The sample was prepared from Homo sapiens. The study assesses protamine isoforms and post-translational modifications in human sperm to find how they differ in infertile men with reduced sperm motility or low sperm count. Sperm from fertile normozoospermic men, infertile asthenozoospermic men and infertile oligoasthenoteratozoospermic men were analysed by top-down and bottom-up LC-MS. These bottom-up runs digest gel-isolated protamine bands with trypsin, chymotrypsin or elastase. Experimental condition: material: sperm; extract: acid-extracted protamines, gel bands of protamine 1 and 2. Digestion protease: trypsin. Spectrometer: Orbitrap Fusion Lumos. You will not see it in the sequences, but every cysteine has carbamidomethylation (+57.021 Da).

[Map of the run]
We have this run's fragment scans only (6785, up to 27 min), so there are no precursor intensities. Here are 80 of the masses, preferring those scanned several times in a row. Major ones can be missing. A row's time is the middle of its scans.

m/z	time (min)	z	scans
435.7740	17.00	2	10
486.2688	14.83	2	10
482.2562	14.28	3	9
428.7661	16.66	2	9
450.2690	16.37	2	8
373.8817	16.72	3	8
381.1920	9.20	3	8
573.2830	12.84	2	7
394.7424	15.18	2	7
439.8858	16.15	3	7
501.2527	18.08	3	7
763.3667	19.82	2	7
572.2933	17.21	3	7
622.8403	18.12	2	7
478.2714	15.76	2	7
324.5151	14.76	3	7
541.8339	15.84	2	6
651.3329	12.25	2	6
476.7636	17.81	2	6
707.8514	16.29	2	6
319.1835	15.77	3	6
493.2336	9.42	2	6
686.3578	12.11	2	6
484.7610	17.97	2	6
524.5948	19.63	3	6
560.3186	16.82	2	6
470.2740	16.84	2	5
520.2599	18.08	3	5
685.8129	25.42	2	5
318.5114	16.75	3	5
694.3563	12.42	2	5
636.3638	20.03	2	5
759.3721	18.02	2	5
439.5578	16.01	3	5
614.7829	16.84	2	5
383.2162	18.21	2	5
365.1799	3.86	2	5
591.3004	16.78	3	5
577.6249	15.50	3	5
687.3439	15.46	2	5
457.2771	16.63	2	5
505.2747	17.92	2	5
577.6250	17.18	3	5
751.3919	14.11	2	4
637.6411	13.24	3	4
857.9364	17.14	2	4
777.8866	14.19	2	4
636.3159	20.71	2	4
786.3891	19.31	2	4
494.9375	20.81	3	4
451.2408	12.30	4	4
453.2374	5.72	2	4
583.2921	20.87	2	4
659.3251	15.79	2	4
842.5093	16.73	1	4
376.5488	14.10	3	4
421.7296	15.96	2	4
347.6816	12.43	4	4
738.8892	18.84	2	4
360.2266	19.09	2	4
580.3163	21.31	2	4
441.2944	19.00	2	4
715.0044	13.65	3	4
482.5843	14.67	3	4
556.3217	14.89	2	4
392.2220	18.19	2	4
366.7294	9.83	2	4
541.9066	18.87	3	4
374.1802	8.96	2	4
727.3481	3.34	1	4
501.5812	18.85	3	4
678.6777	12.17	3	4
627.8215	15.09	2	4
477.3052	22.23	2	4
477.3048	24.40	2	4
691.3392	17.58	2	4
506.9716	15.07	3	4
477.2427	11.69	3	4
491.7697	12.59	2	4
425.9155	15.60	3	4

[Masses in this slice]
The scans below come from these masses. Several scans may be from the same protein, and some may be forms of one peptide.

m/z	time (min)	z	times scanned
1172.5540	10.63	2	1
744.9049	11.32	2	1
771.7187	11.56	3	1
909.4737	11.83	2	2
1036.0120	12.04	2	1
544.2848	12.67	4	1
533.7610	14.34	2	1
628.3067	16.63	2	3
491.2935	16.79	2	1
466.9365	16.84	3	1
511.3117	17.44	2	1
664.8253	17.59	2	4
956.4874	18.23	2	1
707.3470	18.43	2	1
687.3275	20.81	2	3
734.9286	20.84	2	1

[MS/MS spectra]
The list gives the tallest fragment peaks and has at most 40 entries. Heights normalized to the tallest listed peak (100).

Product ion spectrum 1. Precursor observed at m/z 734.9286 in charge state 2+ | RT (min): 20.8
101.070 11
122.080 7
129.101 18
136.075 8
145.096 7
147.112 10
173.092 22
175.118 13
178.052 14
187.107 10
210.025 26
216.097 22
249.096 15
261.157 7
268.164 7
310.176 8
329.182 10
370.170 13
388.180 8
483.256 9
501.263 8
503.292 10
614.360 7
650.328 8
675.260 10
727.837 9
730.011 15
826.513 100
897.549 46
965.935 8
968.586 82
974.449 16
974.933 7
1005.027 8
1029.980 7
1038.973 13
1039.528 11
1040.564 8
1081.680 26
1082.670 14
Leading candidate: TASQLAAPIIISQR (0.99)
Protein: Isoform 3 of Testis-expressed basic protein 1 (TSBP1, Q5SRN2-3)
Peaks accounted for: 175.118 is y1 +R; 503.292 is y4 +ISQ; 826.513 is y7 +PII; 897.549 is y8 +A; 968.586 is y9 +A; 1081.680 is y10 +L; 173.092 is b2 +TA; 388.180 is b4 +SQ; 501.263 is b5 +L; 370.170 is b4-H2O; 483.256 is b5-H2O; 145.096 is a2; 216.097 is internal SQ; 329.182 is internal SQL; 101.070 is imm. Q

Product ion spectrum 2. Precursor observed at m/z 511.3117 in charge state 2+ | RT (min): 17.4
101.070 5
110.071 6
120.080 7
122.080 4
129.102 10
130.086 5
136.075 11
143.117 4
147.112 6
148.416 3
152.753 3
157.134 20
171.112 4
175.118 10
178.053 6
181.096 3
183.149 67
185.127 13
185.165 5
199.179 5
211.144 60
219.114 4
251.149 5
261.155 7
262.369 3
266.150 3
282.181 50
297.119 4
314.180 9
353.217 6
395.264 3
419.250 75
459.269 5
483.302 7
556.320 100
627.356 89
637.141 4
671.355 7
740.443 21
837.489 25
Leading candidate: LAPIAPGINR (0.99)
Protein: Sperm microtubule inner protein 8 (SPMIP8, Q6URK8)
Peaks accounted for: 175.118 is y1 +R; 459.269 is y4 +GIN; 556.320 is y5 +P; 627.356 is y6 +A; 314.180 is y6^2; 740.443 is y7 +I; 837.489 is y8 +P; 419.250 is y8^2; 185.127 is b2 +LA; 282.181 is b3 +P; 395.264 is b4 +I; 157.134 is a2; 143.117 is internal GI-CO; 171.112 is internal GI; 183.149 is internal PI-CO; 211.144 is internal PI; 353.217 is internal APIA

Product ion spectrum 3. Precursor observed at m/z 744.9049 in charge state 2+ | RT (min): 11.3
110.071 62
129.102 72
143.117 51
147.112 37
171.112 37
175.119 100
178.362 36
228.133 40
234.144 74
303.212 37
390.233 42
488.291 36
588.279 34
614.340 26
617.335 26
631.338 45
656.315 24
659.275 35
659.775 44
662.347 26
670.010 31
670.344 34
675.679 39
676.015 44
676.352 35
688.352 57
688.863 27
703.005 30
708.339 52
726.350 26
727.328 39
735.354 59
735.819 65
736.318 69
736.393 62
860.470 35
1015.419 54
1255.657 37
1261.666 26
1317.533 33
Leading candidate: LNSGEKDVQKGVSK (0.90)
Protein: Semenogelin-2 (SEMG2, Q02383)
Peaks accounted for: 147.112 is y1 +K; 234.144 is y2 +S; 390.233 is y4 +GV; 1261.666 is y12; 631.338 is y12^2; 688.352 is y13^2 +N; 228.133 is b2 +LN; 1255.657 is b12; 129.102 is y1-H2O; 727.328 is b7-NH3; 736.393 is p-NH3^2

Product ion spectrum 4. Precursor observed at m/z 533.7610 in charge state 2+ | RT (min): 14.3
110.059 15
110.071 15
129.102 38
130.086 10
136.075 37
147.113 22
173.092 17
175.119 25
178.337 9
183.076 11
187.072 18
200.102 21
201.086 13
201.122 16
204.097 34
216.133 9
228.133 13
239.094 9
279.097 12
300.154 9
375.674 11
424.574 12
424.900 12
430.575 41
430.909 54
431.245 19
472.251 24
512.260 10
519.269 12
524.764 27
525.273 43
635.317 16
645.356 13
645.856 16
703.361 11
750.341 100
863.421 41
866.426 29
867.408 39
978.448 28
Leading candidate: KSQQYDLNA (0.99)
Protein: Semenogelin-1 (SEMG1, P04279) (or a close relative)
Peaks accounted for: 204.097 is y2 +NA; 216.133 is b2 +KS; 472.251 is b4 +QQ; 635.317 is b5 +Y; 750.341 is b6 +D; 375.674 is b6^2; 863.421 is b7 +L; 187.072 is y2-NH3; 300.154 is y3-NH3; 136.075 is imm. Y

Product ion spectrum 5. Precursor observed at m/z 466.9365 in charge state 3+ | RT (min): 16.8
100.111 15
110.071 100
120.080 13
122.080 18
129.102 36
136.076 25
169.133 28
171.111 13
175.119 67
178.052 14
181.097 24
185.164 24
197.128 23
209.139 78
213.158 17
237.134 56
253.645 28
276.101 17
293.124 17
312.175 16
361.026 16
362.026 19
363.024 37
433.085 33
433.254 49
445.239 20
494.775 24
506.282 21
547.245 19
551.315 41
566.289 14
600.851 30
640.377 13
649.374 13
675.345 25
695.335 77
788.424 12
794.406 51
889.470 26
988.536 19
Leading candidate: TPVIVTLKENER (0.99)
Protein: Hypoxia up-regulated protein 1 (HYOU1, Q9Y4L1)
Peaks accounted for: 175.119 is y1 +R; 547.245 is y4 +ENE; 675.345 is y5 +K; 788.424 is y6 +L; 889.470 is y7 +T; 445.239 is y7^2; 988.536 is y8 +V; 494.775 is y8^2; 551.315 is y9^2 +I; 600.851 is y10^2 +V; 649.374 is y11^2 +P; 433.254 is y11^3; 640.377 is y11-H2O^2; 181.097 is b2-H2O; 171.111 is a2

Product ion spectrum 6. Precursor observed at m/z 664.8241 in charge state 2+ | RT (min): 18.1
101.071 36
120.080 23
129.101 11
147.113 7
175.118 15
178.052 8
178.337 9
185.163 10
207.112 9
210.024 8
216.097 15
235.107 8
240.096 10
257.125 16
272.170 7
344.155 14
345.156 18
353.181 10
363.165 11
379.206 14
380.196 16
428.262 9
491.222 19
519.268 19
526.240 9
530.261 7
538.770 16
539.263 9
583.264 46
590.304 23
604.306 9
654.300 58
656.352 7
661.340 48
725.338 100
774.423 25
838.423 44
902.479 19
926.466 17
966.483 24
Leading candidate: FSQQLAAGGM[+15.9949]FR (0.99)
Protein: Piercer of microtubule wall 1 protein (PIERCE1, Q5BN46)
Peaks accounted for: 175.118 is y1 +R; 526.240 is y4 +GM[+15.9949]F; 583.264 is y5 +G; 654.300 is y6 +A; 725.338 is y7 +A; 838.423 is y8 +L; 966.483 is y9 +Q; 235.107 is b2 +FS; 363.165 is b3 +Q; 491.222 is b4 +Q; 604.306 is b5 +L; 519.268 is y5-CH4SO; 590.304 is y6-CH4SO; 661.340 is y7-CH4SO; 774.423 is y8-CH4SO; 902.479 is y9-CH4SO; 539.263 is y10-NH3^2; 345.156 is b3-H2O; 207.112 is a2; 216.097 is internal SQ; 257.125 is internal QQ; 344.155 is internal SQQ; 101.071 is imm. Q; 120.080 is imm. F

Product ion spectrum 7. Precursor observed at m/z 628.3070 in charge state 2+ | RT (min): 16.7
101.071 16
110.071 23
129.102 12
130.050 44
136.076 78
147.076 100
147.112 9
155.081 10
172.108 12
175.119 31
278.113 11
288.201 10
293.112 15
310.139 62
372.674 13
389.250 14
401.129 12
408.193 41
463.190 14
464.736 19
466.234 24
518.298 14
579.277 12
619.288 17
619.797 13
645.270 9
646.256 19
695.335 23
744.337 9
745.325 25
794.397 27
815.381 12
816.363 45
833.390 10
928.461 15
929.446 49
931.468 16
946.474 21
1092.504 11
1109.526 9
Leading candidate: QADNPHVALYQ (0.85)
Protein: Hypoxia up-regulated protein 1 (HYOU1, Q9Y4L1)
Peaks accounted for: 147.076 is y1 +Q; 310.139 is y2 +Y; 833.390 is b8; 946.474 is b9 +L; 130.050 is y1-NH3; 293.112 is y2-NH3; 645.270 is b6-H2O; 646.256 is b6-NH3; 744.337 is b7-H2O; 745.325 is b7-NH3; 372.674 is b7-H2O^2; 815.381 is b8-H2O; 816.363 is b8-NH3; 408.193 is b8-H2O^2; 928.461 is b9-H2O; 929.446 is b9-NH3; 464.736 is b9-H2O^2; 1092.504 is b10-NH3; 101.071 is a1; 172.108 is a2; 619.797 is p-NH3^2; 110.071 is imm. H; 136.076 is imm. Y

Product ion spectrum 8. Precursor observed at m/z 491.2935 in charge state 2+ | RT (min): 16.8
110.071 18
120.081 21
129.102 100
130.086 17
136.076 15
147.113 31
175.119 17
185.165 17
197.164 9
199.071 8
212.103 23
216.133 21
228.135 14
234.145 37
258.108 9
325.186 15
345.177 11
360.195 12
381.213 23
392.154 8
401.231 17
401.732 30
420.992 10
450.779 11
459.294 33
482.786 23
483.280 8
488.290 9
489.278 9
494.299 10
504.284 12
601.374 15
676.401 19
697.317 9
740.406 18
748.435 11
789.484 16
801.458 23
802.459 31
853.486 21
Leading candidate: KLM[+15.9949]VIFSK (0.99)
Protein: 45 kDa calcium-binding protein (SDF4, Q9BRK5)
Peaks accounted for: 147.113 is y1 +K; 234.145 is y2 +S; 381.213 is y3 +F; 494.299 is y4 +I; 740.406 is y6 +M[+15.9949]V; 853.486 is y7 +L; 488.290 is b4; 601.374 is b5 +I; 748.435 is b6 +F; 129.102 is y1-H2O; 130.086 is y1-NH3; 216.133 is y2-H2O; 676.401 is y6-CH4SO; 789.484 is y7-CH4SO; 459.294 is p-CH4SO^2; 360.195 is internal LM[+15.9949]V; 120.081 is imm. F

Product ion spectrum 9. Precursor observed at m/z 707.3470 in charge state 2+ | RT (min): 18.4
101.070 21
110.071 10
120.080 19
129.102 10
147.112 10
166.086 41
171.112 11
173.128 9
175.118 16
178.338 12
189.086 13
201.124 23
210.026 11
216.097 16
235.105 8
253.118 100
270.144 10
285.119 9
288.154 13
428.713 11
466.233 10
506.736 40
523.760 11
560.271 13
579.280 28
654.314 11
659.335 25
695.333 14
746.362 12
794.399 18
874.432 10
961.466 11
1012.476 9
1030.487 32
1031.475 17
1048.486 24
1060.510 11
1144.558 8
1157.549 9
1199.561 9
Leading candidate: STQKDVSQSSISF (0.99)
Protein: Semenogelin-2 (SEMG2, Q02383)
Peaks accounted for: 166.086 is y1 +F; 253.118 is y2 +S; 189.086 is b2 +ST; 560.271 is b5 +QKD; 659.335 is b6 +V; 746.362 is b7 +S; 874.432 is b8 +Q; 961.466 is b9 +S; 1048.486 is b10 +S; 235.105 is y2-H2O; 428.713 is b8-H2O^2; 1030.487 is b10-H2O; 1031.475 is b10-NH3; 1144.558 is b11-NH3; 173.128 is internal SI-CO; 201.124 is internal SI; 216.097 is internal SQ; 270.144 is internal SSI-H2O; 288.154 is internal SSI; 101.070 is imm. Q; 120.080 is imm. F

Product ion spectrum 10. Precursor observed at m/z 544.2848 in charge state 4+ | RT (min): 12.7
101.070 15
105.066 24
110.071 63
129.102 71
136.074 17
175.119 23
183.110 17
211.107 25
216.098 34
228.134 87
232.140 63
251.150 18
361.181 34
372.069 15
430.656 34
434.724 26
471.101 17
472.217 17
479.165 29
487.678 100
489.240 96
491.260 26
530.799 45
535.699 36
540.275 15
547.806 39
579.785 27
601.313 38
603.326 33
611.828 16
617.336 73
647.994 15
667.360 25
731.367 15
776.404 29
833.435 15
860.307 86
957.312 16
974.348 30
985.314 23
Leading candidate: SQRHLGGSQ[+0.9840]QLLHNKQEGR (0.40); alternatively SQ[+0.9840]RHLGGSQQLLHNKQEGR (0.30); alternatively SQRHLGGSQQ[+0.9840]LLHNKQEGR (0.15)
Protein: Semenogelin-1 (SEMG1, P04279)
Peaks accounted for, taking the likeliest candidate: 175.119 is y1 +R; 232.140 is y2 +G; 361.181 is y3 +E; 489.240 is y4 +Q; 617.336 is y5 +K; 434.724 is y7^2 +HN; 491.260 is y8^2 +L; 547.806 is y9^2 +L; 611.828 is y10^2 +Q; 833.435 is y15^2; 216.098 is b2 +SQ; 472.217 is y4-NH3; 603.326 is y10-NH3^2; 228.134 is internal LGG; 251.150 is internal HL; 101.070 is imm. Q; 110.071 is imm. H

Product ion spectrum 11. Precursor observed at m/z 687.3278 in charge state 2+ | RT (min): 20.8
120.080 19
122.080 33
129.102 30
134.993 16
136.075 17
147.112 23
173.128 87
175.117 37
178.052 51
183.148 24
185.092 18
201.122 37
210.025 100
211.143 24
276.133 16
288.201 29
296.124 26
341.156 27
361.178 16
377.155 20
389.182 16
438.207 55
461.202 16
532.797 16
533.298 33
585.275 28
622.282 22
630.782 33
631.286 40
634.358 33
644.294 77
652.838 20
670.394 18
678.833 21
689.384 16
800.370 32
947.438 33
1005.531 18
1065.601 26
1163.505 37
Leading candidate: LPSEFSQFPHGQ (0.99)
Protein: Semenogelin-1 (SEMG1, P04279)
Peaks accounted for: 341.156 is y3 +HGQ; 438.207 is y4 +P; 585.275 is y5 +F; 800.370 is y7 +SQ; 947.438 is y8 +F; 1163.505 is y10 +SE; 630.782 is y11^2 +P; 211.143 is b2 +LP; 183.148 is a2; 461.202 is internal PSEF; 120.080 is imm. F; 631.286 is y11^2+i

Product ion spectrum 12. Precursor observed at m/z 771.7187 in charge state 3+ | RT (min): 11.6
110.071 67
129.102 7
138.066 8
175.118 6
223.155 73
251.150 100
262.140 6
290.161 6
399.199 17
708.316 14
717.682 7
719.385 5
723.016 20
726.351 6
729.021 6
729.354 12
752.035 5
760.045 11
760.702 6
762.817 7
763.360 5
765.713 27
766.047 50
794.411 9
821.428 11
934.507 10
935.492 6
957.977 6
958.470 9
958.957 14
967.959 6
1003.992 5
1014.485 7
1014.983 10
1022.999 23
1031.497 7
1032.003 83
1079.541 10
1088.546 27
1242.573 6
Leading candidate: unassigned

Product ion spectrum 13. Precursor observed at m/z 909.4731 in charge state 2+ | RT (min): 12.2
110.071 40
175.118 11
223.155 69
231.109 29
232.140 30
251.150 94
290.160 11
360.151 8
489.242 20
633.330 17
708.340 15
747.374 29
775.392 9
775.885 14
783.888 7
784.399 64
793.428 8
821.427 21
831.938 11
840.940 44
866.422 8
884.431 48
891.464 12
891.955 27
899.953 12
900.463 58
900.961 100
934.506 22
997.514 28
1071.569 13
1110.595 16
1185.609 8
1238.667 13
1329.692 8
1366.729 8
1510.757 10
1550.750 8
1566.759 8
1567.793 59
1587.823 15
Leading candidate: unknown

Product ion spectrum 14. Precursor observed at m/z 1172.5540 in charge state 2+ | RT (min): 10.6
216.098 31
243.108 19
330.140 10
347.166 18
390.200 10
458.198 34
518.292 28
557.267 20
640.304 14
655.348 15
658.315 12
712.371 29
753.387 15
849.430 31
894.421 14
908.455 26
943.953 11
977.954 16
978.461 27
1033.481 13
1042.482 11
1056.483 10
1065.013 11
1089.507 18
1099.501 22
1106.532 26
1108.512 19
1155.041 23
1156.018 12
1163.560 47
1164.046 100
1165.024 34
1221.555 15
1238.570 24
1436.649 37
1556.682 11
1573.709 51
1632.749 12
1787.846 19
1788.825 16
Leading candidate: SQNQVTIHSQDQEHGHKENK (0.99)
Protein: Semenogelin-2 (SEMG2, Q02383)
Peaks accounted for: 390.200 is y3 +ENK; 518.292 is y4 +K; 655.348 is y5 +H; 712.371 is y6 +G; 849.430 is y7 +H; 978.461 is y8 +E; 1106.532 is y9 +Q; 1221.555 is y10 +D; 1436.649 is y12 +SQ; 1573.709 is y13 +H; 1787.846 is y15 +TI; 894.421 is y15^2; 943.953 is y16^2 +V; 1065.013 is y18^2 +NQ; 216.098 is b2 +SQ; 330.140 is b3 +N; 458.198 is b4 +Q; 557.267 is b5 +V; 658.315 is b6 +T; 908.455 is b8 +IH; 1238.570 is b11 +SQD; 1632.749 is b14 +QEH; 977.954 is b17^2 +GHK; 1042.482 is b18^2 +E; 1099.501 is b19^2 +N; 1089.507 is y9-NH3; 1556.682 is y13-NH3; 1056.483 is y18-NH3^2; 640.304 is b6-H2O; 753.387 is b7-H2O; 1033.481 is b18-H2O^2; 1163.560 is p-H2O^2; 1164.046 is p-NH3^2; 243.108 is internal QN

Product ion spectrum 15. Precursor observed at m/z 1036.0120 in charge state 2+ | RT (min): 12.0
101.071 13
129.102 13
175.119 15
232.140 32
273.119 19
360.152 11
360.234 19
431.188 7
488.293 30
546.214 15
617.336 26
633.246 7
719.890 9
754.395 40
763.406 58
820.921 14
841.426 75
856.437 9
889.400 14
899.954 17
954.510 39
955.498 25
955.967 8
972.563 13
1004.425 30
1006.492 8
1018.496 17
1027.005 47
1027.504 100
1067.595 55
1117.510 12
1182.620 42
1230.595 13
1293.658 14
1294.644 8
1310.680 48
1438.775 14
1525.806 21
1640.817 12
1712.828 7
Leading candidate: SGQSADSKQDLLSHEQKGR (0.99)
Protein: Semenogelin-2 (SEMG2, Q02383)
Peaks accounted for: 175.119 is y1 +R; 232.140 is y2 +G; 360.234 is y3 +K; 488.293 is y4 +Q; 617.336 is y5 +E; 754.395 is y6 +H; 841.426 is y7 +S; 954.510 is y8 +L; 1067.595 is y9 +L; 1182.620 is y10 +D; 1310.680 is y11 +Q; 1438.775 is y12 +K; 719.890 is y12^2; 1525.806 is y13 +S; 763.406 is y13^2; 820.921 is y14^2 +D; 856.437 is y15^2 +A; 899.954 is y16^2 +S; 273.119 is b3 +SGQ; 360.152 is b4 +S; 431.188 is b5 +A; 546.214 is b6 +D; 633.246 is b7 +S; 889.400 is b9 +KQ; 1004.425 is b10 +D; 1117.510 is b11 +L; 1230.595 is b12 +L; 1293.658 is y11-NH3; 1027.005 is p-H2O^2; 1027.504 is p-NH3^2; 101.071 is imm. Q

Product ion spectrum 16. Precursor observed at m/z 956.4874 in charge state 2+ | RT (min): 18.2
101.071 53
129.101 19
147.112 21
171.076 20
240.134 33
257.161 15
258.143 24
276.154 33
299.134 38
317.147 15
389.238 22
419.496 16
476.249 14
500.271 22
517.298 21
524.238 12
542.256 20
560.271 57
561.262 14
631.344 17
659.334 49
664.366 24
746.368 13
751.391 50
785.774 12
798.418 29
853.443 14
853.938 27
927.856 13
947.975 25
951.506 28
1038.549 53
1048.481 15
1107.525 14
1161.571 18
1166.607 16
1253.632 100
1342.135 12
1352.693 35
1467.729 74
Relative to scan 9, this peptide measures about 498.28 Da heavier. Recurring here: that scan's b5, b6, b7 and b10. Shifted by that mass: scan 9's y1 to 664.366 (y5 here), y2 to 751.391 (y6 here).
Leading candidate: STQKDVSQSSISFQIEK (0.99)
Protein: Semenogelin-2 (SEMG2, Q02383)
Peaks accounted for: 147.112 is y1 +K; 276.154 is y2 +E; 389.238 is y3 +I; 517.298 is y4 +Q; 664.366 is y5 +F; 751.391 is y6 +S; 951.506 is y8 +SI; 1038.549 is y9 +S; 1166.607 is y10 +Q; 1253.632 is y11 +S; 1352.693 is y12 +V; 1467.729 is y13 +D; 798.418 is y14^2 +K; 317.147 is b3 +STQ; 560.271 is b5 +KD; 659.334 is b6 +V; 746.368 is b7 +S; 1048.481 is b10 +QSS; 1161.571 is b11 +I; 129.101 is y1-H2O; 258.143 is y2-H2O; 500.271 is y4-NH3; 853.443 is y15-H2O^2; 853.938 is y15-NH3^2; 171.076 is b2-H2O; 299.134 is b3-H2O; 542.256 is b5-H2O; 631.344 is a6; 947.975 is p-NH3^2; 257.161 is internal QK; 476.249 is internal ISFQ; 101.071 is imm. Q

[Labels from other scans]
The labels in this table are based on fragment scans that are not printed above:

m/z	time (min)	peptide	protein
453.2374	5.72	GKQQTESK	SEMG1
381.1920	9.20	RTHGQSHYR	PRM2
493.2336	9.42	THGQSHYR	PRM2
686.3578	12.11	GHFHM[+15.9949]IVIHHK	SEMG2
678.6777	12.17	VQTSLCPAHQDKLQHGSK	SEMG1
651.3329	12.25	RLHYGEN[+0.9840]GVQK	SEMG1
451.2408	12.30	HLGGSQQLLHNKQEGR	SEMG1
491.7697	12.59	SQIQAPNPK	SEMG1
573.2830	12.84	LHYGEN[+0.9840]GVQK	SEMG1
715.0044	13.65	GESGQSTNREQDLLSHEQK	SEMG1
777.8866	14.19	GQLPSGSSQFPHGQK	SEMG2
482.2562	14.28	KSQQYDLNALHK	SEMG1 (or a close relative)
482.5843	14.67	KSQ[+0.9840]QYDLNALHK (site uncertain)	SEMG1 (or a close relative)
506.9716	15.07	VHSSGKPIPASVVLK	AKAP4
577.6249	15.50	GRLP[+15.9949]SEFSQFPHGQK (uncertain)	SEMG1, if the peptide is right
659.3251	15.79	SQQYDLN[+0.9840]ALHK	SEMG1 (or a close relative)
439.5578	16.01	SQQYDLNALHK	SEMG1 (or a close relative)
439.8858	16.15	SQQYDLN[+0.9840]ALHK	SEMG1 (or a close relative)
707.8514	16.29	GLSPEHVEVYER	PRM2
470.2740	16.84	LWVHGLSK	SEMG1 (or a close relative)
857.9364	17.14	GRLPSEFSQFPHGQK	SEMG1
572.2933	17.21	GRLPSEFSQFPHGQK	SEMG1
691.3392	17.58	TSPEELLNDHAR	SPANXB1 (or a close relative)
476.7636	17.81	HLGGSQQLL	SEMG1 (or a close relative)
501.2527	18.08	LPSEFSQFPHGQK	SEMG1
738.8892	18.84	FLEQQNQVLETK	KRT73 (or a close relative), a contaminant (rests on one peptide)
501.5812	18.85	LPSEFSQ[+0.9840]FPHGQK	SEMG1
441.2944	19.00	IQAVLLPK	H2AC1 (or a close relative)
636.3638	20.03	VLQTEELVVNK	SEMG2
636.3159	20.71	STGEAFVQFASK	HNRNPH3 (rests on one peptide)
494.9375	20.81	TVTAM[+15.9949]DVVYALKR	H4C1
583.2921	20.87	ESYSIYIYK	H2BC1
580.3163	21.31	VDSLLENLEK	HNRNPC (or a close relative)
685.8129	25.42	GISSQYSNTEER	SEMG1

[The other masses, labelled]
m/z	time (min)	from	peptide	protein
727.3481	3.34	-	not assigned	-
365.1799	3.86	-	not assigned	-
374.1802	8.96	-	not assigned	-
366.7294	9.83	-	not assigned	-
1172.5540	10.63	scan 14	SQNQVTIHSQDQEHGHKENK	SEMG2
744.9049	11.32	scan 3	LNSGEKDVQKGVSK	SEMG2
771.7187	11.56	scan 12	not assigned	-
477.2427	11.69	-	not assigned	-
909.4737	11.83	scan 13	not assigned	-
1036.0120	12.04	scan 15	SGQSADSKQDLLSHEQKGR	SEMG2
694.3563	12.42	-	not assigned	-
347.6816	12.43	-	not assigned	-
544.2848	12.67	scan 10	SQRHLGGSQ[+0.9840]QLLHNKQEGR (uncertain)	SEMG1
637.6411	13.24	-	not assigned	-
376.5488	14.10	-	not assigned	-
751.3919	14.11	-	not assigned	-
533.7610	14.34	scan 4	KSQQYDLNA	SEMG1 (or a close relative)
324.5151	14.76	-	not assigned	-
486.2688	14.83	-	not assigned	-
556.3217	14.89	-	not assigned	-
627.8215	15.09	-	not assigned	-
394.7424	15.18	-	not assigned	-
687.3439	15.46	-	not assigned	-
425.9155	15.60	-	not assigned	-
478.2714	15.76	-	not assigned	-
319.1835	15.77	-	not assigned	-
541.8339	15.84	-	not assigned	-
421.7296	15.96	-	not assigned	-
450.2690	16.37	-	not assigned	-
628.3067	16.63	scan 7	QADNPHVALYQ	HYOU1
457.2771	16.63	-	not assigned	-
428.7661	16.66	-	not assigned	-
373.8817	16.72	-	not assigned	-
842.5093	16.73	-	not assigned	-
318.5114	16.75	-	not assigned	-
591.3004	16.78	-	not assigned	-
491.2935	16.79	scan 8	KLM[+15.9949]VIFSK	SDF4
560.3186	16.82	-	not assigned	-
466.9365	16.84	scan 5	TPVIVTLKENER	HYOU1
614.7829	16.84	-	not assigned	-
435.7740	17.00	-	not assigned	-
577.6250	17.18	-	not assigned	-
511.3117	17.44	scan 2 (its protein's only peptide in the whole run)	LAPIAPGINR	SPMIP8 (rests on one peptide)
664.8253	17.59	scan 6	FSQQLAAGGM[+15.9949]FR	PIERCE1
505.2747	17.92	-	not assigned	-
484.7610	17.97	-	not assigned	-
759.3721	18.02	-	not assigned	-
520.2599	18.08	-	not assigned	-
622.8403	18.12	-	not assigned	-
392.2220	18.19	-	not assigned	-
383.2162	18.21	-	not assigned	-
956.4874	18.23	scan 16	STQKDVSQSSISFQIEK	SEMG2
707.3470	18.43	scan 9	STQKDVSQSSISF	SEMG2
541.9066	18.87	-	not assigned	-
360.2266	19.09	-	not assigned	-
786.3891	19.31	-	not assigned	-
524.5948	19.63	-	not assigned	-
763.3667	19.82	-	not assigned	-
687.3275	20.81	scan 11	LPSEFSQFPHGQ	SEMG1
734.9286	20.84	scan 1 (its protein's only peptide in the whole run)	TASQLAAPIIISQR	TSBP1 (rests on one peptide)
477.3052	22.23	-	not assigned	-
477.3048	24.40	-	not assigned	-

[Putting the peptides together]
- Scans 3, 9, 14, 15 and 16: 5 peptides of Semenogelin-2 (SEMG2, Q02383). These scans cover residues 326-345, 418-431, 484-500 and 527-545 of its 582 residues.
- Scans 4, 10 and 11: 3 peptides of Semenogelin-1 (SEMG1, P04279). These scans cover residues 32-43, 81-89 and 96-114 of its 462 residues. 1 of the peptides could also come from a close relative.
- Scans 5 and 7: 2 peptides of Hypoxia up-regulated protein 1 (HYOU1, Q9Y4L1). These scans cover residues 68-79 and 107-117 of its 999 residues.